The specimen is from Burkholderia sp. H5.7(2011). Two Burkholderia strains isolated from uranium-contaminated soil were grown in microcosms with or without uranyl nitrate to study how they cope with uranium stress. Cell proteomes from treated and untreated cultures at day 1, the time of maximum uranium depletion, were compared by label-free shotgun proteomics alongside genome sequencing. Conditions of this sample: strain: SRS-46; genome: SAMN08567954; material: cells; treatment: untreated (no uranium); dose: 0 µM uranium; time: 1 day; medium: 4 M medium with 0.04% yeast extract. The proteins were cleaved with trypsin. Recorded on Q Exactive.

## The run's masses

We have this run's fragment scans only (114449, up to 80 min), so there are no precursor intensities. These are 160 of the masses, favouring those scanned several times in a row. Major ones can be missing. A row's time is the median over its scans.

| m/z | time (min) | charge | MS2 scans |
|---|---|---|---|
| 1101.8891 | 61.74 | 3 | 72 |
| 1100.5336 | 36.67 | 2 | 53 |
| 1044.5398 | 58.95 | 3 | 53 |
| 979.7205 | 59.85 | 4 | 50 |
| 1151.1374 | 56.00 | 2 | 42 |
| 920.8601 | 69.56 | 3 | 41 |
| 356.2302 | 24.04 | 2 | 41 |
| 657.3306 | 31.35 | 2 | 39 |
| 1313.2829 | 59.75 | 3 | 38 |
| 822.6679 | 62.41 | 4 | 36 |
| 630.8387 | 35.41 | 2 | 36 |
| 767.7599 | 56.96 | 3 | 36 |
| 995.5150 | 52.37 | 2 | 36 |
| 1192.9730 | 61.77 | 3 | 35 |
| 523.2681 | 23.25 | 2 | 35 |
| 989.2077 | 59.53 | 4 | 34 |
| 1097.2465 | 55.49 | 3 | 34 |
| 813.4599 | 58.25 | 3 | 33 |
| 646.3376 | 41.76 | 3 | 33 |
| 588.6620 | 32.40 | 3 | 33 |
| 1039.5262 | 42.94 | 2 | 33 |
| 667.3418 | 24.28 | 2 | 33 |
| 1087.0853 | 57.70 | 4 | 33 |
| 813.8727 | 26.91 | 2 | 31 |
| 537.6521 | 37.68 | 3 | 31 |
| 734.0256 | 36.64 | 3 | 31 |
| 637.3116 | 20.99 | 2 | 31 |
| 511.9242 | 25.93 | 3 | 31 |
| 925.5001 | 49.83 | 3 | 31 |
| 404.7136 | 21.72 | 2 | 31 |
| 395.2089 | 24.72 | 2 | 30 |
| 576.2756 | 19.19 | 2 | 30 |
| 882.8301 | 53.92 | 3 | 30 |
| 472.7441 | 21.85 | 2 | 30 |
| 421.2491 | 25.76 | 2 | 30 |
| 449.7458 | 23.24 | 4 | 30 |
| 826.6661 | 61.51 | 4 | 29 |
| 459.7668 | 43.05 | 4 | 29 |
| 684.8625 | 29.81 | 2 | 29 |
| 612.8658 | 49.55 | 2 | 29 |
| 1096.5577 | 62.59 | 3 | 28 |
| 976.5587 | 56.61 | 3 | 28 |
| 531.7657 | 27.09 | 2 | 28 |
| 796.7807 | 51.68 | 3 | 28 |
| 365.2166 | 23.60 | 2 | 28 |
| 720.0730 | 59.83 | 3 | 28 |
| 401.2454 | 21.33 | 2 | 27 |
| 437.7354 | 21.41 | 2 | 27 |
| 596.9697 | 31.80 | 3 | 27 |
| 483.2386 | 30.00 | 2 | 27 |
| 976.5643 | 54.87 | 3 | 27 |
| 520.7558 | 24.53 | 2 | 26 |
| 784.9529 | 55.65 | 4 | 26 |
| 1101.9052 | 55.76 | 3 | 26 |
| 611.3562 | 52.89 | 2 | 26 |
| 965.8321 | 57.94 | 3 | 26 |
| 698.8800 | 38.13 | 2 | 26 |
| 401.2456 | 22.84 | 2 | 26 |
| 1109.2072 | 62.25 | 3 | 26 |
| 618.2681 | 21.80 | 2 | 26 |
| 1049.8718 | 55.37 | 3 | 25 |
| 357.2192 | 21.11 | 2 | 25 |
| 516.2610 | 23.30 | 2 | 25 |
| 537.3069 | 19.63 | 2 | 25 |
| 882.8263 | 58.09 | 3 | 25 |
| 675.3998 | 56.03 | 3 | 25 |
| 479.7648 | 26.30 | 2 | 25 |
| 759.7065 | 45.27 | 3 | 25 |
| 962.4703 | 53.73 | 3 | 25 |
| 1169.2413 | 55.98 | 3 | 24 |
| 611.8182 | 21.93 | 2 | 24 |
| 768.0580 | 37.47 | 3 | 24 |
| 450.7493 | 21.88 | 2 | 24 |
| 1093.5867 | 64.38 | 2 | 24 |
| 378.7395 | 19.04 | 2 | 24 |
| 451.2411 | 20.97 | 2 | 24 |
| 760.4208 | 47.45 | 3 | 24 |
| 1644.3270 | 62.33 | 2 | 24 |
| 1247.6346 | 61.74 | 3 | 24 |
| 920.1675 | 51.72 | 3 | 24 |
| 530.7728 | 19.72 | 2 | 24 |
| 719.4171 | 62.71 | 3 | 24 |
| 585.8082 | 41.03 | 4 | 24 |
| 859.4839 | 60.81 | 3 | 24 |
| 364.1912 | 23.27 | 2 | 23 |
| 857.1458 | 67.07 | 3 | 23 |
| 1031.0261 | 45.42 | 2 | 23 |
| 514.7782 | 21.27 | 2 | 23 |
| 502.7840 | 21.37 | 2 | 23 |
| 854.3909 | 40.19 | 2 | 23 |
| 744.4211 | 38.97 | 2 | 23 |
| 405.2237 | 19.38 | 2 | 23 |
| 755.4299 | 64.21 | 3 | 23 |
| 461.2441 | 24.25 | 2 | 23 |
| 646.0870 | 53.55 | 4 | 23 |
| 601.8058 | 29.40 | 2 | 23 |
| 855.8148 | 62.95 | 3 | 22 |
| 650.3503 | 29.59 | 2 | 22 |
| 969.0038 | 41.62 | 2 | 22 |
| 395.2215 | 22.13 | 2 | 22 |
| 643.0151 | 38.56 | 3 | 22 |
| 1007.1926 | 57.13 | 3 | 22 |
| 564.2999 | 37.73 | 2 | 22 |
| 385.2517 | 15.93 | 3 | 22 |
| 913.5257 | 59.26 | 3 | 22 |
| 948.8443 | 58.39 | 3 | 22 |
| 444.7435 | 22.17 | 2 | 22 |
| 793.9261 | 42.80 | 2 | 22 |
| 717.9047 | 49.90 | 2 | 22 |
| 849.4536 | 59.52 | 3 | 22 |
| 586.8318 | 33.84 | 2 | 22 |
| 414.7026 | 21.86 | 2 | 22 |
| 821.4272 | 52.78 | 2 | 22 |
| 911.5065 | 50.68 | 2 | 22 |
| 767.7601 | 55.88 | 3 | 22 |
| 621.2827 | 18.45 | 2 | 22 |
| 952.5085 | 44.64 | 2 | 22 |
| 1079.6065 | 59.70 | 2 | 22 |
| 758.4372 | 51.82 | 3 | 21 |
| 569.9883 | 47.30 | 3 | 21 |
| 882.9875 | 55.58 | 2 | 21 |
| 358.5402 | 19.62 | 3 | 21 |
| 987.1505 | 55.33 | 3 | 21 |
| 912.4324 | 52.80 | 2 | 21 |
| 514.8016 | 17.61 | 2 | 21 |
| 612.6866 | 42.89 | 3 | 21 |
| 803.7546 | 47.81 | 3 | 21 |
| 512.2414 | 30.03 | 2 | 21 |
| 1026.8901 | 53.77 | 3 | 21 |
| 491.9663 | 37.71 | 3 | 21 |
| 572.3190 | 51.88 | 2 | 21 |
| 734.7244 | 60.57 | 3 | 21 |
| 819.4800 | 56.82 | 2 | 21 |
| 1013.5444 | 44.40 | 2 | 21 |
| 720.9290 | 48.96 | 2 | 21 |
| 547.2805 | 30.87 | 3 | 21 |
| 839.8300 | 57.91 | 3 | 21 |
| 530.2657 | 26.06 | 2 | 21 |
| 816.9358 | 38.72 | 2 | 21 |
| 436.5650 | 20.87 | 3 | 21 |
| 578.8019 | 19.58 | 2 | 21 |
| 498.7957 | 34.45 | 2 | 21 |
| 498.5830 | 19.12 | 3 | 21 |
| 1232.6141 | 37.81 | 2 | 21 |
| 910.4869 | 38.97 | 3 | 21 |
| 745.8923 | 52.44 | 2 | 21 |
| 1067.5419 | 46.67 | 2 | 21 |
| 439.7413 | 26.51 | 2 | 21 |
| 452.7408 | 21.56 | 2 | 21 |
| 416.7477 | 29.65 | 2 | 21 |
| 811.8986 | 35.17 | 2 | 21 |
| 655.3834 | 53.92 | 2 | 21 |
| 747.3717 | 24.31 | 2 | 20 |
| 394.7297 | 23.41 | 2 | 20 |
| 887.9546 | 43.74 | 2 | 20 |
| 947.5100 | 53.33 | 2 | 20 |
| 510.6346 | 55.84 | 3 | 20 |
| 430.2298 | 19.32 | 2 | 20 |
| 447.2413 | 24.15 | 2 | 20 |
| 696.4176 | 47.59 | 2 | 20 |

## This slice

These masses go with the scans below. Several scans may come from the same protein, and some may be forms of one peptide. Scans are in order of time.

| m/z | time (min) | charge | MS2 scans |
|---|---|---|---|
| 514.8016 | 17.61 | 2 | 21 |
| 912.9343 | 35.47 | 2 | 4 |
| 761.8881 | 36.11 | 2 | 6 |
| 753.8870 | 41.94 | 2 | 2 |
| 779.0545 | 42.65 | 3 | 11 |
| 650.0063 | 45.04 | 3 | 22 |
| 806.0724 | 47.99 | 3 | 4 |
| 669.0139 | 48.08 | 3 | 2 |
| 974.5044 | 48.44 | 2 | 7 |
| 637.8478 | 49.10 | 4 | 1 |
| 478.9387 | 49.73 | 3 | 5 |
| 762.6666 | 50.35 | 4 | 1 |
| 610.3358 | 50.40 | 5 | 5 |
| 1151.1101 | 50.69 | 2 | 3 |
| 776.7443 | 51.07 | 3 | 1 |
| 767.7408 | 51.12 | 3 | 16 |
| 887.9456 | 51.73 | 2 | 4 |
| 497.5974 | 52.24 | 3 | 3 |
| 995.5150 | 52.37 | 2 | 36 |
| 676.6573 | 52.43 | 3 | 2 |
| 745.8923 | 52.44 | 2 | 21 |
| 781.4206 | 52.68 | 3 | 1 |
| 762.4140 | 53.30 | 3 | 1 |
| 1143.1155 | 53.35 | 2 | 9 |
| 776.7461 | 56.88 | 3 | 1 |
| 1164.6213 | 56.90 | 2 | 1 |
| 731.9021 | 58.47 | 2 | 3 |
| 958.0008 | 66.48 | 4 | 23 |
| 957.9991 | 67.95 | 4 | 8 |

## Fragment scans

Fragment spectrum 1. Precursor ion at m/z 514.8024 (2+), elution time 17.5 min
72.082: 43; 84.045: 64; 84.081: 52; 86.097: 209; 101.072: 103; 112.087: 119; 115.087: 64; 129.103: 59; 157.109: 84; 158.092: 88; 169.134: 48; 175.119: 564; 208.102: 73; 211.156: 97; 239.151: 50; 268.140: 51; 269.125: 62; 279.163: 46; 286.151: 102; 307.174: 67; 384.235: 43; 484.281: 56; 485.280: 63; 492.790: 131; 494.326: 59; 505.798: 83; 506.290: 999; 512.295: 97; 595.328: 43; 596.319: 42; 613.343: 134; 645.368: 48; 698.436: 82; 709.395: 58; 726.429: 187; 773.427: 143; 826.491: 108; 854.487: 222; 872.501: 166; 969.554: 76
Call: RVQQTLQR
Confidence in the match: confident, 99%
Other possibilities: none
Source protein: ATP synthase subunit beta (atpD, P42468, Burkholderia cepacia)
Peaks accounted for: 175.119 y1, 645.368 y5, 773.427 y6, 872.501 y7, 384.235 b3, 512.295 b4, 613.343 b5, 307.174 b5 2+, 726.429 b6, 854.487 b7, 157.109 y1-H2O, 158.092 y1-NH3, 286.151 y2-NH3, 239.151 b2-NH3, 595.328 b5-H2O, 596.319 b5-NH3, 709.395 b6-NH3, 698.436 a6, 826.491 a7, 505.798 p-H2O 2+, 506.290 p-NH3 2+, 72.082 imm. V, 84.045 imm. Q-NH3, 86.097 imm. L/I, 101.072 imm. Q, 112.087 imm. R-NH3

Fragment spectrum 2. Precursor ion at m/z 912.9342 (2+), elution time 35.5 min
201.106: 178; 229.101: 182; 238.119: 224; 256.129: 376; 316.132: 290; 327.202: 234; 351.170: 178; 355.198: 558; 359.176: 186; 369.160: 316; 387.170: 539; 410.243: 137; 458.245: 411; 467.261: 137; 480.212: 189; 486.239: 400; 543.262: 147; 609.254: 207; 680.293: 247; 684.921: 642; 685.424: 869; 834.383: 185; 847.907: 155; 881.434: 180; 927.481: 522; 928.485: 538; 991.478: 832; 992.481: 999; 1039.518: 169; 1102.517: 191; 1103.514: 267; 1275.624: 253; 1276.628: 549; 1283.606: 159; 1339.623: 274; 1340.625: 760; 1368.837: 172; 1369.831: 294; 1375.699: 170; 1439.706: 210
Call: MPSAVGYQPTLAEEM(+15.99)GK
Confidence in the match: confident, 99%
Other possibilities: none
Source protein: ATP synthase subunit beta (atpD, P42468, Burkholderia cepacia)
Peaks accounted for: 351.170 y3, 480.212 y4, 609.254 y5, 680.293 y6, 991.478 y9, 1339.623 y12, 229.101 b2, 316.132 b3, 387.170 b4, 486.239 b5, 543.262 b6, 834.383 b8, 927.481 y9-CH4SO, 1102.517 y10-NH3, 1275.624 y12-CH4SO, 369.160 b4-H2O, 201.106 a2, 359.176 a4, 458.245 a5, 238.119 internal PSA-H2O, 256.129 internal PSA, 355.198 internal PSAV, 928.485 y9-CH4SO 13C, 992.481 y9 13C

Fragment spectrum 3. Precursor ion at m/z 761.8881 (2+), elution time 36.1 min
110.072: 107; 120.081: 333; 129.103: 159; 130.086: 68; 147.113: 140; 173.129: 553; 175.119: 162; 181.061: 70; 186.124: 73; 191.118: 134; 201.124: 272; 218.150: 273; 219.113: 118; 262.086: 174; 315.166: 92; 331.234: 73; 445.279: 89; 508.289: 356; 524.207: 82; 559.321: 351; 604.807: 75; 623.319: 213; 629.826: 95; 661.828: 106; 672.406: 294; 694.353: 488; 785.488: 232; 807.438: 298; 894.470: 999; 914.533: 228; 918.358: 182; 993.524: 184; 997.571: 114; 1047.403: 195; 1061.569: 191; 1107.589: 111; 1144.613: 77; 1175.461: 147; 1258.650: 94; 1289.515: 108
Call: TVNM(+15.99)M(+15.99)ELINNIAK
Confidence in the match: confident, 99%
Other possibilities: none
Source protein: ATP synthase subunit beta (atpD, P42468, Burkholderia cepacia)
Peaks accounted for: 147.113 y1, 218.150 y2, 331.234 y3, 445.279 y4, 559.321 y5, 672.406 y6, 785.488 y7, 914.533 y8, 1061.569 y9, 604.807 y10 2+, 661.828 y11 2+, 201.124 b2, 315.166 b3, 129.103 y1-H2O, 130.086 y1-NH3, 997.571 y9-CH4SO, 1258.650 y11-CH4SO, 629.826 y11-CH4SO 2+, 173.129 a2

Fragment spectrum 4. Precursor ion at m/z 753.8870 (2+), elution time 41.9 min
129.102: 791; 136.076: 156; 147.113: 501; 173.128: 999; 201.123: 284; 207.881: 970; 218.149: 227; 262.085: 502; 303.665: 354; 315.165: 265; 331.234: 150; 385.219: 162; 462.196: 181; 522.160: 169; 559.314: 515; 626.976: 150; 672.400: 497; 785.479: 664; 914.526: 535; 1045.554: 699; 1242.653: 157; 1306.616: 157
Relative to scan 3, the neutral mass is about 16.00 Da lighter. The peaks in common include that scan's b3, y1, y2, y3, y5, y6, y7 and y8. Moved by the same mass: that scan's y9 to 1045.554.
Call: TVNM(+15.99)MELINNIAK
Confidence in the match: confident, 99%
Other possibilities: none
Source protein: ATP synthase subunit beta (atpD, P42468, Burkholderia cepacia)
Peaks accounted for: 147.113 y1, 218.149 y2, 331.234 y3, 559.314 y5, 672.400 y6, 785.479 y7, 914.526 y8, 1045.554 y9, 1306.616 y11, 201.123 b2, 315.165 b3, 462.196 b4, 129.102 y1-H2O, 173.128 a2, 262.085 internal NM(+15.99)

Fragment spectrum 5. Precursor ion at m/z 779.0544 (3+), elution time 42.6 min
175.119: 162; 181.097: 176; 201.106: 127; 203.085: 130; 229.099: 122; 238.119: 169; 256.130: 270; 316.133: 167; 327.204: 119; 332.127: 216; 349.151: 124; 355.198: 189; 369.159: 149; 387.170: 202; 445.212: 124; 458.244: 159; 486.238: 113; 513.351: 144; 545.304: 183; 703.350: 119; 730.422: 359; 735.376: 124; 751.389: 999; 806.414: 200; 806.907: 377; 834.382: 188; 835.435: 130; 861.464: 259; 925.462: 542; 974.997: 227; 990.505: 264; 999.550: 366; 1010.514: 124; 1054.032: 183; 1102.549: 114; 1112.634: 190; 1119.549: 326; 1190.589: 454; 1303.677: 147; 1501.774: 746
Against scan 2, this peptide measures about 510.29 Da heavier. The peaks in common include that scan's b2, b3, b4, b5 and b8. Moved by the same mass: scan 2's y3 to 861.464 (y7 here), y4 to 990.505 (y8 here), y5 to 1119.549 (y9 here), y6 to 1190.589 (y10 here), y9 to 1501.774 (y13 here).
Call: MPSAVGYQPTLAEEMGKLQER
Confidence in the match: confident, 99%
Other possibilities: none
Source protein: ATP synthase subunit beta (atpD, P42468, Burkholderia cepacia)
Peaks accounted for: 175.119 y1, 545.304 y4, 730.422 y6, 861.464 y7, 990.505 y8, 1119.549 y9, 1190.589 y10, 1303.677 y11, 1501.774 y13, 751.389 y13 2+, 925.462 y16 2+, 974.997 y17 2+, 1010.514 y18 2+, 1054.032 y19 2+, 1102.549 y20 2+, 735.376 y20 3+, 229.099 b2, 316.133 b3, 387.170 b4, 486.238 b5, 834.382 b8, 806.414 y14-H2O 2+, 806.907 y14-NH3 2+, 369.159 b4-H2O, 201.106 a2, 458.244 a5, 238.119 internal PSA-H2O, 256.130 internal PSA, 349.151 internal GYQ, 355.198 internal PSAV

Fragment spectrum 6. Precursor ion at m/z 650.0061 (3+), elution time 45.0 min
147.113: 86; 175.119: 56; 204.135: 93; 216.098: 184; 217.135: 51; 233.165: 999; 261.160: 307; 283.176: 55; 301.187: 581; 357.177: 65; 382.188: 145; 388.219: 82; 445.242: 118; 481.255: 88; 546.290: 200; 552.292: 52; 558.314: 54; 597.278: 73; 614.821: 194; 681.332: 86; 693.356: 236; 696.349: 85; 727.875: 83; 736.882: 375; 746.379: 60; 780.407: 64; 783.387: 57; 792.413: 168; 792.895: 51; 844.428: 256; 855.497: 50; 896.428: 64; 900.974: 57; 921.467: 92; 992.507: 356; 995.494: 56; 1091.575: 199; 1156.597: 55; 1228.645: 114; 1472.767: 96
Call: FLSQPFHVAEVFTGSPGK
Confidence in the match: confident, 99%
Other possibilities: none
Source protein: ATP synthase subunit beta (atpD, P42468, Burkholderia cepacia)
Peaks accounted for: 147.113 y1, 204.135 y2, 301.187 y3, 388.219 y4, 445.242 y5, 546.290 y6, 693.356 y7, 921.467 y9, 992.507 y10, 1091.575 y11, 1228.645 y12, 614.821 y12 2+, 1472.767 y14, 736.882 y14 2+, 844.428 y16 2+, 900.974 y17 2+, 261.160 b2, 283.176 y3-H2O, 727.875 y14-H2O 2+, 233.165 a2, 216.098 internal SQ, 382.188 internal PFH, 481.255 internal PFHV, 552.292 internal PFHVA, 681.332 internal PFHVAE

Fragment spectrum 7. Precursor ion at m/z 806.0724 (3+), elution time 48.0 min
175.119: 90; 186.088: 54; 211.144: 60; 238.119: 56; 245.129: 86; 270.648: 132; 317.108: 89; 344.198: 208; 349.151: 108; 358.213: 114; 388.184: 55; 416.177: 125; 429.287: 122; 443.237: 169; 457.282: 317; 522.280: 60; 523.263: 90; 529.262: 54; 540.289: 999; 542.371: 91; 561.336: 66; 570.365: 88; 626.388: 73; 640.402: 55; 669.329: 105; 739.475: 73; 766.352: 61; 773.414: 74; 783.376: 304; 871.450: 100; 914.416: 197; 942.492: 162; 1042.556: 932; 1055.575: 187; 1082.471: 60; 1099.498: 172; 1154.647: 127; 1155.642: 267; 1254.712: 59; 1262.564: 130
Call: DSNVLDKVALVYGQMNEPPGNR
Confidence in the match: confident, 99%
Other possibilities: none
Source protein: ATP synthase subunit beta (atpD, P42468, Burkholderia cepacia)
Peaks accounted for: 175.119 y1, 443.237 y4, 540.289 y5, 270.648 y5 2+, 669.329 y6, 783.376 y7, 914.416 y8, 1099.498 y10, 1262.564 y11, 317.108 b3, 416.177 b4, 529.262 b5, 871.450 b8, 942.492 b9, 1055.575 b10, 1154.647 b11, 523.263 y5-NH3, 766.352 y7-NH3, 1082.471 y10-NH3, 388.184 a4, 186.088 internal GQ, 349.151 internal YGQ

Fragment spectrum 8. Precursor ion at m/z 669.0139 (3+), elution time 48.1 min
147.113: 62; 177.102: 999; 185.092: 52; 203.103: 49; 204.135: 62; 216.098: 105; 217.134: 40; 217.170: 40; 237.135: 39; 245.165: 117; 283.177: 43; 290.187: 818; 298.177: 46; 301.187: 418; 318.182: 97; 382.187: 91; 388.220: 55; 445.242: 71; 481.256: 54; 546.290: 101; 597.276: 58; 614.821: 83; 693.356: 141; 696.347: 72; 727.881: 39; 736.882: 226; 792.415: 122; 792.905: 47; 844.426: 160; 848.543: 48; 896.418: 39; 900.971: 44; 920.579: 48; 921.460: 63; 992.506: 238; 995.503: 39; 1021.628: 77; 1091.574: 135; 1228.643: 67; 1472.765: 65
Against scan 6, this peptide measures about 57.02 Da heavier. The peaks in common include scan 6's y10, y11, y12, y12 2+, y14, y14 2+, y16 2+ and y17 2+. Shifted by that mass: that scan's b2 to 318.182.
Call: (+57.02)-FLSQPFHVAEVFTGSPGK
Confidence in the match: probable, 85%
Other possibilities: something else - unlikely, 15%
Source protein: ATP synthase subunit beta (atpD, P42468, Burkholderia cepacia)
Peaks accounted for: 147.113 y1, 204.135 y2, 301.187 y3, 388.220 y4, 445.242 y5, 546.290 y6, 693.356 y7, 992.506 y10, 1091.574 y11, 1228.643 y12, 614.821 y12 2+, 1472.765 y14, 736.882 y14 2+, 844.426 y16 2+, 900.971 y17 2+, 318.182 b2, 283.177 y3-H2O, 727.881 y14-H2O 2+, 995.503 b8-H2O, 177.102 a1, 290.187 a2, 185.092 internal SP, 216.098 internal SQ, 237.135 internal HV, 382.187 internal PFH, 481.256 internal PFHV

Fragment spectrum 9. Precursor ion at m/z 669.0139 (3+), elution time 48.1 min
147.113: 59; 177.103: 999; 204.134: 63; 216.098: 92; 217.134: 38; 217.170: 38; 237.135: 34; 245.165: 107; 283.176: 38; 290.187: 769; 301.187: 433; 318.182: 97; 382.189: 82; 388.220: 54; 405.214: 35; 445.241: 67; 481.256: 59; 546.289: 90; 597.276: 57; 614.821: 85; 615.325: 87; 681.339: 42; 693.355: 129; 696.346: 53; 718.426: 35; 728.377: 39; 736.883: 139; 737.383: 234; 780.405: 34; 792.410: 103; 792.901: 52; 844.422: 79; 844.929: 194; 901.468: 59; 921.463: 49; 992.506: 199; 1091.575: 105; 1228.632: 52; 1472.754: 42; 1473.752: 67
The same precursor as scan 8 and at about the same time. Recurring here: that scan's y7, y10, y11, y12, y12 2+, y14, y14 2+ and y16 2+.
Call: (+57.02)-FLSQPFHVAEVFTGSPGK
Confidence in the match: likely, 70%
Other possibilities: something else - unlikely, 30%
Source protein: ATP synthase subunit beta (atpD, P42468, Burkholderia cepacia), if the peptide is right
Peaks accounted for: 147.113 y1, 204.134 y2, 301.187 y3, 388.220 y4, 445.241 y5, 546.289 y6, 693.355 y7, 921.463 y9, 992.506 y10, 1091.575 y11, 1228.632 y12, 614.821 y12 2+, 1472.754 y14, 736.883 y14 2+, 844.422 y16 2+, 318.182 b2, 405.214 b3, 283.176 y3-H2O, 177.103 a1, 290.187 a2, 216.098 internal SQ, 237.135 internal HV, 382.189 internal PFH, 481.256 internal PFHV, 681.339 internal PFHVAE, 615.325 y12 2+ 13C, 737.383 y14 2+ 13C, 1473.752 y14 13C

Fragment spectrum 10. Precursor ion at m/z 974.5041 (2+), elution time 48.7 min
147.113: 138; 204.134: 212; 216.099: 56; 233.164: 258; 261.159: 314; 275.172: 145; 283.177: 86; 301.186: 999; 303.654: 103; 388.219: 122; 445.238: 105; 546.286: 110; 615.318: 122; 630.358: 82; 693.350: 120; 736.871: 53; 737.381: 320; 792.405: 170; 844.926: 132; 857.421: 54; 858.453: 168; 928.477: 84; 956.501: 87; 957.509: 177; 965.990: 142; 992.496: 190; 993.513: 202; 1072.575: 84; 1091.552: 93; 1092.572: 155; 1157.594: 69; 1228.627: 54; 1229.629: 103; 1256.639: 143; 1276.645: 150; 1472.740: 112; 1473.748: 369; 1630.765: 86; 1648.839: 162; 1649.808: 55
Same neutral mass as scan 6, in a different charge state, but 4 min later. Shared peaks include scan 6's y5, y6, y7, y10, y11, y12, y14 and y14 2+.
Call: FLSQPFHVAEVFTGSPGK
Confidence in the match: confident, 99%
Other possibilities: none
Source protein: ATP synthase subunit beta (atpD, P42468, Burkholderia cepacia)
Peaks accounted for: 147.113 y1, 204.134 y2, 301.186 y3, 388.219 y4, 445.238 y5, 546.286 y6, 693.350 y7, 992.496 y10, 1091.552 y11, 1228.627 y12, 1472.740 y14, 736.871 y14 2+, 261.159 b2, 857.421 b7, 956.501 b8, 283.177 y3-H2O, 792.405 y15-NH3 2+, 1630.765 b15-NH3, 233.164 a2, 965.990 p-NH3 2+, 216.099 internal SQ

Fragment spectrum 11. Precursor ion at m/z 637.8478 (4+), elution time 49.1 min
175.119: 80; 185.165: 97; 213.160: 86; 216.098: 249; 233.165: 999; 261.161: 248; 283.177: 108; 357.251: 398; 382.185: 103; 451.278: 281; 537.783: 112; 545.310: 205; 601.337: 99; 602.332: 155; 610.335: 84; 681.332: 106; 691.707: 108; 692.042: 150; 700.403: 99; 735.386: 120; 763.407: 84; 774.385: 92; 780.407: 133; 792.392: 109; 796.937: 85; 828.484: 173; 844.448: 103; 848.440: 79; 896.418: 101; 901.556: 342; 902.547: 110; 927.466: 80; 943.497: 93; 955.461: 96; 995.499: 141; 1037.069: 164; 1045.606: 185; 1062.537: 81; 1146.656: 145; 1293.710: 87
Relative to scan 6, this peptide measures about 600.37 Da heavier. Recurring here: that scan's b2. Moved by the same mass, divided by the ion's charge: that scan's y3 to 901.556 (y8 here), y5 to 1045.606 (y10 here), y6 to 1146.656 (y11 here), y7 to 1293.710 (y12 here), y14 2+ to 1037.069 (y19 2+ here).
Call: FLSQPFHVAEVFTGSPGKYVPLK
Confidence in the match: probable, 90%
Other possibilities: none
Source protein: ATP synthase subunit beta (atpD, P42468, Burkholderia cepacia)
Peaks accounted for: 357.251 y3, 901.556 y8, 451.278 y8 2+, 1045.606 y10, 1146.656 y11, 1293.710 y12, 796.937 y15 2+, 610.335 y17 3+, 1037.069 y19 2+, 691.707 y19 3+, 763.407 y21 3+, 261.161 b2, 233.165 a2, 216.098 internal SQ, 283.177 internal PGK, 382.185 internal PFH, 545.310 internal PGKYV, 681.332 internal PFHVAE, 692.042 y19 3+ 13C

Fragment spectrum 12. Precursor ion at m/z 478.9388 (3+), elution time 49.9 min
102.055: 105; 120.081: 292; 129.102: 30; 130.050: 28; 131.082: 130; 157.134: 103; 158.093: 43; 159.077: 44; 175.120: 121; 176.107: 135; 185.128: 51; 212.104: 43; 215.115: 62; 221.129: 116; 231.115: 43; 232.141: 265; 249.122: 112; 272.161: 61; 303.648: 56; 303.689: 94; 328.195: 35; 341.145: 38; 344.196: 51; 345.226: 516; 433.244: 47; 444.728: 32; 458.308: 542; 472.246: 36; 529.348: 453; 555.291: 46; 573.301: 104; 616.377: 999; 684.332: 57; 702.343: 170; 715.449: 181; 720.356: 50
Call: FTLAGTEVSALLGR
Confidence in the match: confident, 99%
Other possibilities: none
Source protein: ATP synthase subunit beta (atpD, P42468, Burkholderia cepacia)
Peaks accounted for: 175.120 y1, 232.141 y2, 345.226 y3, 458.308 y4, 529.348 y5, 616.377 y6, 715.449 y7, 249.122 b2, 433.244 b4, 720.356 b7, 158.093 y1-NH3, 215.115 y2-NH3, 328.195 y3-NH3, 231.115 b2-H2O, 344.196 b3-H2O, 573.301 b6-H2O, 702.343 b7-H2O, 221.129 a2, 131.082 internal GT-CO, 157.134 internal LA-CO, 159.077 internal GT, 185.128 internal LA, 272.161 internal SAL, 102.055 imm. E, 120.081 imm. F

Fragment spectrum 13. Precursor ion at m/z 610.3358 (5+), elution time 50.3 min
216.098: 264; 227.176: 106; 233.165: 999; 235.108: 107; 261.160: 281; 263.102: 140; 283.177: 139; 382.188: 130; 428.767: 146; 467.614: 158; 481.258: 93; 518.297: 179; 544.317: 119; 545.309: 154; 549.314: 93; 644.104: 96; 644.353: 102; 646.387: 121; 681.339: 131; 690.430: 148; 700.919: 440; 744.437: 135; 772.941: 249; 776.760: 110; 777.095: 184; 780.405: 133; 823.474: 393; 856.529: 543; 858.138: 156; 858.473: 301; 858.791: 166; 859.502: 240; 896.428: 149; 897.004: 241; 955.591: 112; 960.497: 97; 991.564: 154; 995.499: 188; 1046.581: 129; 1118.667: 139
Against scan 11, the neutral mass is about 499.28 Da heavier. Shared peaks include that scan's b2. Shifted by that mass, divided by the ion's charge: that scan's y3 to 856.529 (y7 here), y8 2+ to 700.919 (y12 2+ here), y15 2+ to 1046.581 (y19 2+ here), y17 3+ to 776.760 (y21 3+ here), y19 3+ to 858.138 (y23 3+ here).
Call: FLSQPFHVAEVFTGSPGKYVPLKETIR
Confidence in the match: confident, 99%
Other possibilities: none
Source protein: ATP synthase subunit beta (atpD, P42468, Burkholderia cepacia)
Peaks accounted for: 518.297 y4, 646.387 y5, 856.529 y7, 428.767 y7 2+, 955.591 y8, 1118.667 y9, 700.919 y12 2+, 467.614 y12 3+, 744.437 y13 2+, 772.941 y14 2+, 823.474 y15 2+, 549.314 y15 3+, 897.004 y16 2+, 1046.581 y19 2+, 776.760 y21 3+, 858.138 y23 3+, 261.160 b2, 233.165 a2, 216.098 internal SQ, 283.177 internal PGK, 382.188 internal PFH, 481.258 internal PFHV, 545.309 internal PGKYV, 681.339 internal PFHVAE, 777.095 y21 3+ 13C, 858.473 y23 3+ 13C

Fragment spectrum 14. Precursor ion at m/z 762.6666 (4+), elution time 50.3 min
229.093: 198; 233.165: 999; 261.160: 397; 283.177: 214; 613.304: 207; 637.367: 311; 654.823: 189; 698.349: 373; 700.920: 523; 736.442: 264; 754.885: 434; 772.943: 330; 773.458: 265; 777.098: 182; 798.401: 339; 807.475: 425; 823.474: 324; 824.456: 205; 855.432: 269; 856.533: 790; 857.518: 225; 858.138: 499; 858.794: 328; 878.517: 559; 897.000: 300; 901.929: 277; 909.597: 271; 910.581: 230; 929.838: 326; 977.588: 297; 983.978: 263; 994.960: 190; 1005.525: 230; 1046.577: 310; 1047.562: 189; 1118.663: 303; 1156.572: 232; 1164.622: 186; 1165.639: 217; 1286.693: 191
Same neutral mass as scan 13, at another charge and at about the same time. Recurring here: that scan's y7, y9, y12 2+, y14 2+, y15 2+, y16 2+, y19 2+ and y23 3+.
Call: FLSQPFHVAEVFTGSPGKYVPLKETIR
Confidence in the match: probable, 90%
Other possibilities: none
Source protein: ATP synthase subunit beta (atpD, P42468, Burkholderia cepacia)
Peaks accounted for: 856.533 y7, 1118.663 y9, 700.920 y12 2+, 772.943 y14 2+, 823.474 y15 2+, 897.000 y16 2+, 1046.577 y19 2+, 1164.622 y21 2+, 1286.693 y23 2+, 858.138 y23 3+, 929.838 y25 3+, 261.160 b2, 1156.572 b10, 698.349 b19 3+, 233.165 a2, 283.177 internal PGK

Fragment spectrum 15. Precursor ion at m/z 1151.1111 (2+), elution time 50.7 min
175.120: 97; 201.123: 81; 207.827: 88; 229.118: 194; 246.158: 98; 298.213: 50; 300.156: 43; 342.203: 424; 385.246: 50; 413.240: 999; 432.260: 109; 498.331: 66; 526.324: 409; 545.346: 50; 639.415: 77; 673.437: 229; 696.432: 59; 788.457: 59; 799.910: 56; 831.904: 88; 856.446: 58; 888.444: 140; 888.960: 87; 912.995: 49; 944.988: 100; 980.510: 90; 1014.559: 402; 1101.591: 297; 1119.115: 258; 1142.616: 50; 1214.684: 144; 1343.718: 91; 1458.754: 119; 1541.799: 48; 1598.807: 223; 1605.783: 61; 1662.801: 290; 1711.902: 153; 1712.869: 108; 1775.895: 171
Call: DIIAILGM(+15.99)DELSPEDKLSVAR
Confidence in the match: confident, 99%
Other possibilities: none
Source protein: ATP synthase subunit beta (atpD, P42468, Burkholderia cepacia)
Peaks accounted for: 175.120 y1, 246.158 y2, 432.260 y4, 545.346 y5, 673.437 y6, 788.457 y7, 1014.559 y9, 1101.591 y10, 1214.684 y11, 1343.718 y12, 1458.754 y13, 1605.783 y14, 1662.801 y15, 831.904 y15 2+, 1775.895 y16, 888.444 y16 2+, 944.988 y17 2+, 980.510 y18 2+, 229.118 b2, 342.203 b3, 413.240 b4, 526.324 b5, 639.415 b6, 696.432 b7, 1598.807 y15-CH4SO, 799.910 y15-CH4SO 2+, 856.446 y16-CH4SO 2+, 912.995 y17-CH4SO 2+, 201.123 a2, 385.246 a4, 498.331 a5, 298.213 internal IIA

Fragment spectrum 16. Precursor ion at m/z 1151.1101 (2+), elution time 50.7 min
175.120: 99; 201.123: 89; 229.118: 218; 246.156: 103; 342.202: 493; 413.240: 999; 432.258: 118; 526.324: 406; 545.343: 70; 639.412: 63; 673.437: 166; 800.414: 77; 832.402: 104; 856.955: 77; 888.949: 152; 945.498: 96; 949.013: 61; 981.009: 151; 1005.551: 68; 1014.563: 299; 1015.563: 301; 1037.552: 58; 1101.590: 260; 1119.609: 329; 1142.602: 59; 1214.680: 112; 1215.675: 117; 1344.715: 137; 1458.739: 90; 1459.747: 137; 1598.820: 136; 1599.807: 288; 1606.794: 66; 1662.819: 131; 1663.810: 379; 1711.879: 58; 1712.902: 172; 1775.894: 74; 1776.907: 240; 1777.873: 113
Same precursor as scan 15 and at about the same time. Shared peaks include scan 15's y5, y6, y9, y10, y11, y13, y15 and y16.
Call: DIIAILGM(+15.99)DELSPEDKLSVAR
Confidence in the match: confident, 99%
Other possibilities: none
Source protein: ATP synthase subunit beta (atpD, P42468, Burkholderia cepacia)
Peaks accounted for: 175.120 y1, 246.156 y2, 432.258 y4, 545.343 y5, 673.437 y6, 1014.563 y9, 1101.590 y10, 1214.680 y11, 1458.739 y13, 1662.819 y15, 1775.894 y16, 229.118 b2, 342.202 b3, 413.240 b4, 526.324 b5, 639.412 b6, 201.123 a2, 1142.602 p-NH3 2+, 1015.563 y9 13C, 1215.675 y11 13C, 1459.747 y13 13C

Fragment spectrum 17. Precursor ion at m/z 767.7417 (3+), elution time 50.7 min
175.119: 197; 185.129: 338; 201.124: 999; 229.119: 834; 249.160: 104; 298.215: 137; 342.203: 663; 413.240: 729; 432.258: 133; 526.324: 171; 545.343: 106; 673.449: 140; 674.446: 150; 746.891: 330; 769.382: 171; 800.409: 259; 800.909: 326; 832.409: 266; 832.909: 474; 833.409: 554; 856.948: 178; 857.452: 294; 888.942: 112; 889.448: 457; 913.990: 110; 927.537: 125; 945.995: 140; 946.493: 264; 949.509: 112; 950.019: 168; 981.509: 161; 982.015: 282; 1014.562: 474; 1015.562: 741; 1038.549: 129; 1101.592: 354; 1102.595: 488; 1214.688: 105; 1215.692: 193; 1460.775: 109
The same neutral mass as scan 16, at another charge and at about the same time. Shared peaks include that scan's b4, b5, y1, y4, y5, y9, y10 and y11.
Call: DIIAILGM(+15.99)DELSPEDKLSVAR
Confidence in the match: confident, 99%
Other possibilities: none
Source protein: ATP synthase subunit beta (atpD, P42468, Burkholderia cepacia)
Peaks accounted for: 175.119 y1, 432.258 y4, 545.343 y5, 1014.562 y9, 1101.592 y10, 1214.688 y11, 229.119 b2, 342.203 b3, 413.240 b4, 526.324 b5, 201.124 a2, 298.215 internal IIA

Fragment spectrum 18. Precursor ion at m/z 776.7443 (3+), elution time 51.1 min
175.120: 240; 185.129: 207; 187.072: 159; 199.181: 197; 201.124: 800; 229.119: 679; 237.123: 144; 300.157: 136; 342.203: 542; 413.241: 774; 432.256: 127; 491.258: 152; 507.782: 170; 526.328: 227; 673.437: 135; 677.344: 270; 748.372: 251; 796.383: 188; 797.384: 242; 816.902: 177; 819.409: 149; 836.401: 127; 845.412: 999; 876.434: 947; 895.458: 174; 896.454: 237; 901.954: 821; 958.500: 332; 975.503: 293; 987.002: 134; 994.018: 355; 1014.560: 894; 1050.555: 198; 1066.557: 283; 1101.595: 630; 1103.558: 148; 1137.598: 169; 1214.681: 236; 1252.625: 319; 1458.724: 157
Call: unassigned

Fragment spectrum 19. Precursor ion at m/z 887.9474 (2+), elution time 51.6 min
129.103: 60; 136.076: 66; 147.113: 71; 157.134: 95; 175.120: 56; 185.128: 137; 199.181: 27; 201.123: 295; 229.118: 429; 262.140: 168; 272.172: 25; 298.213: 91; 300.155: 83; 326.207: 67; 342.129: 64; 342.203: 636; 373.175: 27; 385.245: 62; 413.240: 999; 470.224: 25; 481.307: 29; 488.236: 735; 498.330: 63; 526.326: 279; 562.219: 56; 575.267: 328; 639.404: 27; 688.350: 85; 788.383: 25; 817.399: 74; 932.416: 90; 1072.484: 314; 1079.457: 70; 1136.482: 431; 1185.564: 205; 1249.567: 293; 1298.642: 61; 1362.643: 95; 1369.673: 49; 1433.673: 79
Compared with scan 17, this peptide measures about 526.32 Da lighter. Recurring here: scan 17's b2, b3, b4 and b5. Shifted by that mass: that scan's y9 to 488.236 (y4 here), y10 to 575.267 (y5 here), y11 to 688.350 (y6 here).
Call: DIIAILGM(+15.99)DELSPEDK
Confidence in the match: confident, 99%
Other possibilities: none
Source protein: ATP synthase subunit beta (atpD, P42468, Burkholderia cepacia)
Peaks accounted for: 147.113 y1, 262.140 y2, 488.236 y4, 575.267 y5, 688.350 y6, 817.399 y7, 932.416 y8, 1079.457 y9, 1136.482 y10, 1249.567 y11, 1362.643 y12, 1433.673 y13, 229.118 b2, 342.203 b3, 413.240 b4, 526.326 b5, 639.404 b6, 129.103 y1-H2O, 373.175 y3-H2O, 470.224 y4-H2O, 1072.484 y10-CH4SO, 1185.564 y11-CH4SO, 1298.642 y12-CH4SO, 201.123 a2, 385.245 a4, 498.330 a5, 157.134 internal IA-CO, 185.128 internal IA, 298.213 internal IIA, 342.129 internal PED

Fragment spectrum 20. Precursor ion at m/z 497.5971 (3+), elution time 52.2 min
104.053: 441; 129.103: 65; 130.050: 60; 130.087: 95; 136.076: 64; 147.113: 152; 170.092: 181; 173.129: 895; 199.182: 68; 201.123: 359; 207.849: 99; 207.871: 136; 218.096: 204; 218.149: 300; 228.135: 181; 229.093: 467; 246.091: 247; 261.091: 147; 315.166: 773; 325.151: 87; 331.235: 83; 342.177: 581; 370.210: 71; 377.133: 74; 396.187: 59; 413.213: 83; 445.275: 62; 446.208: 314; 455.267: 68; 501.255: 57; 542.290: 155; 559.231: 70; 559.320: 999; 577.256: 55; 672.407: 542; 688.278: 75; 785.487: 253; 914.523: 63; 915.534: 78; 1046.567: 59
Compared with scan 4, this peptide measures about 15.99 Da lighter. Shared peaks include that scan's b3, y1, y2, y3, y5, y6, y7 and y8. Shifted by that mass: scan 4's b4 to 446.208.
Call: TVNMMELINNIAK
Confidence in the match: confident, 99%
Other possibilities: none
Source protein: ATP synthase subunit beta (atpD, P42468, Burkholderia cepacia)
Peaks accounted for: 147.113 y1, 218.149 y2, 331.235 y3, 445.275 y4, 559.320 y5, 672.407 y6, 785.487 y7, 914.523 y8, 201.123 b2, 315.166 b3, 446.208 b4, 577.256 b5, 129.103 y1-H2O, 130.087 y1-NH3, 542.290 y5-NH3, 559.231 b5-H2O, 688.278 b6-H2O, 173.129 a2, 218.096 internal NM-CO, 228.135 internal IN, 229.093 internal NN, 246.091 internal NM, 261.091 internal ME, 342.177 internal INN, 377.133 internal NMM, 413.213 internal NNIA, 104.053 imm. M

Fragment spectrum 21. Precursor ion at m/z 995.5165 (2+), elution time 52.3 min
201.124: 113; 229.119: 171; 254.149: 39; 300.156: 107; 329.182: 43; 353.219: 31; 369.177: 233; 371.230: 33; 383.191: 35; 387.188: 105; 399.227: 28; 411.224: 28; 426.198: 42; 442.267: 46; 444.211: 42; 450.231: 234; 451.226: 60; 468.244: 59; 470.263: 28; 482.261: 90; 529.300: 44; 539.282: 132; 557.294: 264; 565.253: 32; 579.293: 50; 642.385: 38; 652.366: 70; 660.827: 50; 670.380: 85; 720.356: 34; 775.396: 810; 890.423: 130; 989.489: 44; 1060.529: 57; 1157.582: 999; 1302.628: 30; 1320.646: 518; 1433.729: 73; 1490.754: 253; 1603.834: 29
Call: DIASLGIYPAVDPLDSTSR
Confidence in the match: confident, 99%
Other possibilities: none
Source protein: ATP synthase subunit beta (atpD, P42468, Burkholderia cepacia)
Peaks accounted for: 450.231 y4, 565.253 y5, 775.396 y7, 890.423 y8, 989.489 y9, 1060.529 y10, 1157.582 y11, 579.293 y11 2+, 1320.646 y12, 660.827 y12 2+, 1433.729 y13, 1490.754 y14, 1603.834 y15, 229.119 b2, 300.156 b3, 387.188 b4, 557.294 b6, 670.380 b7, 1302.628 y12-H2O, 369.177 b4-H2O, 482.261 b5-H2O, 539.282 b6-H2O, 652.366 b7-H2O, 201.124 a2, 529.300 a6, 642.385 a7, 329.182 internal ASLG, 371.230 internal SLGI, 383.191 internal PAVD

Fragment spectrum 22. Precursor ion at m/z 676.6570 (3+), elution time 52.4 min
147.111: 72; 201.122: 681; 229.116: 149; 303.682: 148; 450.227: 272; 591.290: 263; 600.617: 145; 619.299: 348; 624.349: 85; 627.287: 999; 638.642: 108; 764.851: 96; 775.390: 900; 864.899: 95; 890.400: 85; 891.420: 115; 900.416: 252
Call: DIASLGIYPAVDPLDSTSR with a calcium ion in place of two protons (+37.947 Da); the site is not settled
Confidence in the match: possible, 40%
Other possibilities: something else - possible, 60%
Source protein: ATP synthase subunit beta (atpD, P42468, Burkholderia cepacia), if the peptide is right
Peaks accounted for: 450.227 y4, 775.390 y7, 764.851 y14 2+, 864.899 y16 2+, 900.416 y17 2+, 600.617 y17 3+, 229.116 b2, 891.420 y17-H2O 2+, 201.122 a2

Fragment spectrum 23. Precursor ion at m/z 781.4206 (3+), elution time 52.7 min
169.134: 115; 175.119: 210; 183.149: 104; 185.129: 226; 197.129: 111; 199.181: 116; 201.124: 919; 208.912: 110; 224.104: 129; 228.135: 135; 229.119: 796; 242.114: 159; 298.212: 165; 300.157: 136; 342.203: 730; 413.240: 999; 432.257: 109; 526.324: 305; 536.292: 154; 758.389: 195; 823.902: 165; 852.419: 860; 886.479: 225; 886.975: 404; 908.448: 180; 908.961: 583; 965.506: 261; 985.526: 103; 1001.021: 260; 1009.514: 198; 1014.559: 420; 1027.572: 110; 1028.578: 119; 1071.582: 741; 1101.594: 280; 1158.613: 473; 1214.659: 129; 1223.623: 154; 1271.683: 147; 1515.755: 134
Call: DIIAILGMDELSPE(+57.02)DKLSVAR
Confidence in the match: unlikely, 30%
Other possibilities: DIIAILGMDELSPED(+57.02)KLSVAR - unlikely, 30%; DIIAILGMDELSPEDK(+57.02)LSVAR - unlikely, 10%; something else - unlikely, 30%
Source protein: ATP synthase subunit beta (atpD, P42468, Burkholderia cepacia), if the peptide is right
Peaks accounted for, assuming the first: 175.119 y1, 432.257 y4, 1071.582 y9, 536.292 y9 2+, 1158.613 y10, 1515.755 y13, 758.389 y13 2+, 823.902 y14 2+, 852.419 y15 2+, 908.961 y16 2+, 965.506 y17 2+, 1001.021 y18 2+, 229.119 b2, 342.203 b3, 413.240 b4, 526.324 b5, 201.124 a2, 185.129 internal IA, 298.212 internal IIA

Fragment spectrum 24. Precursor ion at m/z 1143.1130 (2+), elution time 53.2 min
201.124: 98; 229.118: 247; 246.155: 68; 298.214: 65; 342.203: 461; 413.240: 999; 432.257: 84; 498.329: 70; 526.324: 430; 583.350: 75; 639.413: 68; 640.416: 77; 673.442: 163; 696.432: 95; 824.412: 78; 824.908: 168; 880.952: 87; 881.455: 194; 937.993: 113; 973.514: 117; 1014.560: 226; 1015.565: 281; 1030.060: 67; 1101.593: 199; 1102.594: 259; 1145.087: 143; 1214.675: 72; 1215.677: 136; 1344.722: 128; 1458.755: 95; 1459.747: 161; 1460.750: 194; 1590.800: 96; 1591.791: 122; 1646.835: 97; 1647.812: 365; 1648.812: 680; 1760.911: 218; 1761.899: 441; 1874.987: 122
Compared with scan 17, the neutral mass is about 15.99 Da lighter. Recurring here: scan 17's b2, b3, b4, b5, y4, y9, y10 and y11.
Call: DIIAILGMDELSPEDKLSVAR
Confidence in the match: confident, 99%
Other possibilities: none
Source protein: ATP synthase subunit beta (atpD, P42468, Burkholderia cepacia)
Peaks accounted for: 246.155 y2, 432.257 y4, 673.442 y6, 1014.560 y9, 1101.593 y10, 1214.675 y11, 1458.755 y13, 229.118 b2, 342.203 b3, 413.240 b4, 526.324 b5, 639.413 b6, 696.432 b7, 201.124 a2, 498.329 a5, 298.214 internal IIA, 1015.565 y9 13C, 1102.594 y10 13C, 1459.747 y13 13C, 1460.750 y13 13C2

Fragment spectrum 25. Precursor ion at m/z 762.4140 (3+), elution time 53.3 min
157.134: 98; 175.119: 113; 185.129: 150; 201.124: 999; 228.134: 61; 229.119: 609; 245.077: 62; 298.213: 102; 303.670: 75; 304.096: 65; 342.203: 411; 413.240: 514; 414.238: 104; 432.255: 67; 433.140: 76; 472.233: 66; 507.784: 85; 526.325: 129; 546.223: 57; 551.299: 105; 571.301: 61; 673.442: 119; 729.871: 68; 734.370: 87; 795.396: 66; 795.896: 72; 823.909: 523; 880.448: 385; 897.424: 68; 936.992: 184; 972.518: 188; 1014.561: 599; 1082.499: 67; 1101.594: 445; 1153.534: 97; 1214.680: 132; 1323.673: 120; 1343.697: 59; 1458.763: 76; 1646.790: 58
The same neutral mass as scan 24, in a different charge state and at about the same time. The peaks in common include scan 24's b4, b5, y4, y6, y9, y10, y11 and y13.
Call: DIIAILGMDELSPEDKLSVAR
Confidence in the match: confident, 99%
Other possibilities: none
Source protein: ATP synthase subunit beta (atpD, P42468, Burkholderia cepacia)
Peaks accounted for: 175.119 y1, 432.255 y4, 673.442 y6, 1014.561 y9, 507.784 y9 2+, 1101.594 y10, 551.299 y10 2+, 1214.680 y11, 1458.763 y13, 729.871 y13 2+, 795.396 y14 2+, 1646.790 y15, 823.909 y15 2+, 880.448 y16 2+, 936.992 y17 2+, 972.518 y18 2+, 229.119 b2, 342.203 b3, 413.240 b4, 526.325 b5, 201.124 a2, 157.134 internal IA-CO, 185.129 internal IA, 245.077 internal DE, 298.213 internal IIA, 304.096 internal GMD, 433.140 internal GMDE, 795.896 y14 2+ 13C

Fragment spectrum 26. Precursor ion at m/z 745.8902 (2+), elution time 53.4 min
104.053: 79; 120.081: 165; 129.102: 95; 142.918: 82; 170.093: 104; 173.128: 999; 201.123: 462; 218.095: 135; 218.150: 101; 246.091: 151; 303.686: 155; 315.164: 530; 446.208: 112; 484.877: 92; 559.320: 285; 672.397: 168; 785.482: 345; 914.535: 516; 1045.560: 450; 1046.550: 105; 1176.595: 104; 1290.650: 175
The same neutral mass as scan 20, in a different charge state. Recurring here: that scan's b2, b3, b4, y2, y5, y6, y7 and y8.
Call: TVNMMELINNIAK
Confidence in the match: confident, 99%
Other possibilities: none
Source protein: ATP synthase subunit beta (atpD, P42468, Burkholderia cepacia)
Peaks accounted for: 218.150 y2, 559.320 y5, 672.397 y6, 785.482 y7, 914.535 y8, 1045.560 y9, 1176.595 y10, 1290.650 y11, 201.123 b2, 315.164 b3, 446.208 b4, 129.102 y1-H2O, 173.128 a2, 218.095 internal NM-CO, 246.091 internal NM, 104.053 imm. M

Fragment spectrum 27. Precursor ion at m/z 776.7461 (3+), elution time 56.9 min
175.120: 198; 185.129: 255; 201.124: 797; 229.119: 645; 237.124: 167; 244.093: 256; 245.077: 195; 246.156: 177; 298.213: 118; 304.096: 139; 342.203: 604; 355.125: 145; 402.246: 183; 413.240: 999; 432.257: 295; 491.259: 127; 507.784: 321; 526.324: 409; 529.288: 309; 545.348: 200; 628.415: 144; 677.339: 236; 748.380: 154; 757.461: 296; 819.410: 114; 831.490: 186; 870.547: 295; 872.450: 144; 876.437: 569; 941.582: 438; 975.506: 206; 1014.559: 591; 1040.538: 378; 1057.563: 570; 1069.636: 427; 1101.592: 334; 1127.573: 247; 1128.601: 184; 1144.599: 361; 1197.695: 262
Relative to scan 25, this peptide measures about 43.00 Da heavier. Recurring here: scan 25's b2, b3, b4, b5, y1 and y4. Shifted by that mass, divided by the ion's charge: scan 25's y9 to 1057.563, y9 2+ to 529.288, y10 to 1144.599.
Call: DIIAILGMDELSPEDK(+43.01)LSVAR
Confidence in the match: probable, 90%
Other possibilities: none
Source protein: ATP synthase subunit beta (atpD, P42468, Burkholderia cepacia)
Peaks accounted for: 175.120 y1, 246.156 y2, 432.257 y4, 1057.563 y9, 529.288 y9 2+, 1144.599 y10, 229.119 b2, 342.203 b3, 413.240 b4, 526.324 b5, 1040.538 y9-NH3, 1127.573 y10-NH3, 201.124 a2, 185.129 internal IA, 245.077 internal DE, 298.213 internal IIA, 304.096 internal GMD

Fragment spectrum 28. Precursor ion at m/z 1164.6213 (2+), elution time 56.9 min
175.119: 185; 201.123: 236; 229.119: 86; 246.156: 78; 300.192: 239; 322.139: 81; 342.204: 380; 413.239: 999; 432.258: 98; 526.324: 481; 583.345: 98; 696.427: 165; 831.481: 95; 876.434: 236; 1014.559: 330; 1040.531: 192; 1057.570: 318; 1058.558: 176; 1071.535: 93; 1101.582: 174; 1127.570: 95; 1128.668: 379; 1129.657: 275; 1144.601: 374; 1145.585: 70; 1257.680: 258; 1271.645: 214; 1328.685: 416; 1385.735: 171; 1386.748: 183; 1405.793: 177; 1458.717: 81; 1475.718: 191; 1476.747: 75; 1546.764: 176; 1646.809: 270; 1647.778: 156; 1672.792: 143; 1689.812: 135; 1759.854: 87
Same neutral mass as scan 27, at another charge and at about the same time. Shared peaks include that scan's b3, b4, b5, y1, y2, y4, y9 and y10.
Call: DIIAILGMDELSPEDK(+43.01)LSVAR
Confidence in the match: probable, 85%
Other possibilities: something else - unlikely, 15%
Source protein: ATP synthase subunit beta (atpD, P42468, Burkholderia cepacia)
Peaks accounted for: 175.119 y1, 246.156 y2, 432.258 y4, 831.481 y7, 1057.570 y9, 1144.601 y10, 1257.680 y11, 1689.812 y15, 229.119 b2, 342.204 b3, 413.239 b4, 526.324 b5, 696.427 b7, 1071.535 b10, 1271.645 b12, 1040.531 y9-NH3, 1127.570 y10-NH3, 1672.792 y15-NH3, 201.123 a2, 300.192 internal LSV

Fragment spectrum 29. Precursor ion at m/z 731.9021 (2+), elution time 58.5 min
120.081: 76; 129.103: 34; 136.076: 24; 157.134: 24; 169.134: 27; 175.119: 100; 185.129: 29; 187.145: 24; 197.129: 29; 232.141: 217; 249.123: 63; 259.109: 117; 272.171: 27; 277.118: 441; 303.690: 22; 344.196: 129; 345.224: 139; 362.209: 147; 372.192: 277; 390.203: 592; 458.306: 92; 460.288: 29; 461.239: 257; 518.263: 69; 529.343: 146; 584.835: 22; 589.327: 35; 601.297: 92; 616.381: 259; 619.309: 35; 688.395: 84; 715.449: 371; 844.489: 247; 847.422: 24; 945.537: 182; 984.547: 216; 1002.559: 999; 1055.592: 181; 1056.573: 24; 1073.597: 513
Relative to scan 12, the neutral mass is about 28.00 Da heavier. The peaks in common include scan 12's y1, y2, y3, y4, y5, y6 and y7. Shifted by that mass: that scan's b2 to 277.118, b4 to 461.239.
Call: (+27.99)-FTLAGTEVSALLGR
Confidence in the match: likely, 75%
Other possibilities: FT(+27.99)LAGTEVSALLGR - unlikely, 10%
Source protein: ATP synthase subunit beta (atpD, P42468, Burkholderia cepacia)
Peaks accounted for, assuming the first: 175.119 y1, 232.141 y2, 345.224 y3, 458.306 y4, 529.343 y5, 616.381 y6, 715.449 y7, 844.489 y8, 945.537 y9, 1002.559 y10, 1073.597 y11, 277.118 b2, 390.203 b3, 461.239 b4, 518.263 b5, 619.309 b6, 847.422 b8, 984.547 y10-H2O, 1055.592 y11-H2O, 1056.573 y11-NH3, 584.835 y12-H2O 2+, 259.109 b2-H2O, 372.192 b3-H2O, 601.297 b6-H2O, 249.123 a2, 362.209 a3, 157.134 internal LA-CO, 185.129 internal LA, 120.081 imm. F

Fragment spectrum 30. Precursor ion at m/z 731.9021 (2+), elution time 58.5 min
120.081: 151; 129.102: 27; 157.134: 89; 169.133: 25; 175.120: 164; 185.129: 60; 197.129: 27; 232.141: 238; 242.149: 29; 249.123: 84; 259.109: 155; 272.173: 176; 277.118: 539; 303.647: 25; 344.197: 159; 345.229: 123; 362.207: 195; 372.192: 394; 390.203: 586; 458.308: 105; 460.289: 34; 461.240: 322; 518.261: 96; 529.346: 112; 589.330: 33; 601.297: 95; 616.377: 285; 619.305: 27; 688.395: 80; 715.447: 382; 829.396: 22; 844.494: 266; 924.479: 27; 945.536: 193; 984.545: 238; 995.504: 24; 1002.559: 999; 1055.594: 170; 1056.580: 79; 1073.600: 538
Against scan 12, this peptide measures about 28.00 Da heavier. The peaks in common include that scan's y1, y2, y3, y4, y5, y6 and y7. Moved by the same mass: scan 12's b2 to 277.118, b4 to 461.240.
Call: (+27.99)-FTLAGTEVSALLGR
Confidence in the match: likely, 75%
Other possibilities: FT(+27.99)LAGTEVSALLGR - unlikely, 10%
Source protein: ATP synthase subunit beta (atpD, P42468, Burkholderia cepacia)
Peaks accounted for, assuming the first: 175.120 y1, 232.141 y2, 345.229 y3, 458.308 y4, 529.346 y5, 616.377 y6, 715.447 y7, 844.494 y8, 945.536 y9, 1002.559 y10, 1073.600 y11, 277.118 b2, 390.203 b3, 461.240 b4, 518.261 b5, 619.305 b6, 984.545 y10-H2O, 1055.594 y11-H2O, 259.109 b2-H2O, 372.192 b3-H2O, 601.297 b6-H2O, 249.123 a2, 362.207 a3, 157.134 internal LA-CO, 185.129 internal LA, 242.149 internal LAG, 120.081 imm. F

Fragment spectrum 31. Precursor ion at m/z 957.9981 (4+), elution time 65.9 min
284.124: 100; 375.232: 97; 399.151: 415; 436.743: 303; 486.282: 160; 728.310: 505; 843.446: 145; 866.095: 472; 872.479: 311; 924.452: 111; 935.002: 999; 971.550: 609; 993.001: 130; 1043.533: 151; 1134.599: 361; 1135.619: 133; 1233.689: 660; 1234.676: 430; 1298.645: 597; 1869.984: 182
Call: KGSITSVQAVYVPADDLTDPSPATTFGHLDATVVLSR
Confidence in the match: possible, 60%
Other possibilities: something else - possible, 40%
Source protein: ATP synthase subunit beta (atpD, P42468, Burkholderia cepacia), if the peptide is right
Peaks accounted for: 375.232 y3, 935.002 y18 2+, 1298.645 y25 2+, 866.095 y25 3+, 872.479 b9, 436.743 b9 2+, 971.550 b10, 486.282 b10 2+, 1134.599 b11, 1233.689 b12, 843.446 y8-NH3, 284.124 internal PAD, 399.151 internal PADD

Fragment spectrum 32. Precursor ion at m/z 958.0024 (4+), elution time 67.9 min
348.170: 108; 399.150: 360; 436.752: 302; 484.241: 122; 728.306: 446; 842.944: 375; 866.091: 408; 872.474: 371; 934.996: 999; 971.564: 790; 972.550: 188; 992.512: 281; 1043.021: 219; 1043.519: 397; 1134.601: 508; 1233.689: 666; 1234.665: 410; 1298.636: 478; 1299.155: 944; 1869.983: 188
Call: KGSITSVQAVYVPADDLTDPSPATTFGHLDATVVLSR
Confidence in the match: possible, 60%
Other possibilities: something else - possible, 40%
Source protein: ATP synthase subunit beta (atpD, P42468, Burkholderia cepacia), if the peptide is right
Peaks accounted for: 842.944 y16 2+, 934.996 y18 2+, 992.512 y19 2+, 1043.021 y20 2+, 1298.636 y25 2+, 866.091 y25 3+, 872.474 b9, 436.752 b9 2+, 971.564 b10, 1134.601 b11, 1233.689 b12, 399.150 internal PADD, 1043.519 y20 2+ 13C

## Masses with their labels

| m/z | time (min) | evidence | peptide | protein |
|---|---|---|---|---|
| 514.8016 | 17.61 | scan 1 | RVQQTLQR | atpD |
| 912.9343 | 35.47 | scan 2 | MPSAVGYQPTLAEEM(+15.99)GK | atpD |
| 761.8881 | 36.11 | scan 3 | TVNM(+15.99)M(+15.99)ELINNIAK | atpD |
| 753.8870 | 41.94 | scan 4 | TVNM(+15.99)MELINNIAK | atpD |
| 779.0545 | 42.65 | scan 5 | MPSAVGYQPTLAEEMGKLQER | atpD |
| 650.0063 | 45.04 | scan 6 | FLSQPFHVAEVFTGSPGK | atpD |
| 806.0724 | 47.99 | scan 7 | DSNVLDKVALVYGQMNEPPGNR | atpD |
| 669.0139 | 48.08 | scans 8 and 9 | (+57.02)-FLSQPFHVAEVFTGSPGK | atpD |
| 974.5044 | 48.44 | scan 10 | FLSQPFHVAEVFTGSPGK | atpD |
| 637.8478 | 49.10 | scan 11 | FLSQPFHVAEVFTGSPGKYVPLK | atpD |
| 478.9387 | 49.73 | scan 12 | FTLAGTEVSALLGR | atpD |
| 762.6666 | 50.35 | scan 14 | FLSQPFHVAEVFTGSPGKYVPLKETIR | atpD |
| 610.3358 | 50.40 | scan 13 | FLSQPFHVAEVFTGSPGKYVPLKETIR | atpD |
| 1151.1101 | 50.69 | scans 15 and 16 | DIIAILGM(+15.99)DELSPEDKLSVAR | atpD |
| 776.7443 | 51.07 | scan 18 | no label | - |
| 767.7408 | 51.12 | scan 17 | DIIAILGM(+15.99)DELSPEDKLSVAR | atpD |
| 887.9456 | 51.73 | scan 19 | DIIAILGM(+15.99)DELSPEDK | atpD |
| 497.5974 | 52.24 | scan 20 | TVNMMELINNIAK | atpD |
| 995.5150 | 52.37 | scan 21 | DIASLGIYPAVDPLDSTSR | atpD |
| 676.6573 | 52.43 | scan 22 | DIASLGIYPAVDPLDSTSR with a calcium ion in place of two protons (+37.947 Da); the site is not settled (only a guess) | atpD, if the peptide is right |
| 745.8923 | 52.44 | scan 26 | TVNMMELINNIAK | atpD |
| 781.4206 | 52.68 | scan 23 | DIIAILGMDELSPE(+57.02)DKLSVAR (only a guess) | atpD, if the peptide is right |
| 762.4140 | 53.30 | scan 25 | DIIAILGMDELSPEDKLSVAR | atpD |
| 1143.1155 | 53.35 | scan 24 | DIIAILGMDELSPEDKLSVAR | atpD |
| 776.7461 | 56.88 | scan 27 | DIIAILGMDELSPEDK(+43.01)LSVAR | atpD |
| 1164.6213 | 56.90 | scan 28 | DIIAILGMDELSPEDK(+43.01)LSVAR | atpD |
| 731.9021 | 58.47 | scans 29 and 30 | (+27.99)-FTLAGTEVSALLGR (site uncertain) | atpD |
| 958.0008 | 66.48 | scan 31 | KGSITSVQAVYVPADDLTDPSPATTFGHLDATVVLSR (uncertain) | atpD, if the peptide is right |
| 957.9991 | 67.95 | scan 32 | KGSITSVQAVYVPADDLTDPSPATTFGHLDATVVLSR (uncertain) | atpD, if the peptide is right |

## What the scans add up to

- Scans 1, 2, 3, 4, 5, 6, 7, 8, 10, 11, 12, 13, 14, 15, 16, 17, 19, 20, 21, 24, 25, 26, 27, 28, 29 and 30: 12 peptides of ATP synthase subunit beta (atpD, P42468, Burkholderia cepacia). These scans cover residues 160-172, 199-220, 250-284, 327-345, 362-369, 375-395 and 402-428 of its 463 residues. Scans 9, 22, 23, 31 and 32 may belong here too.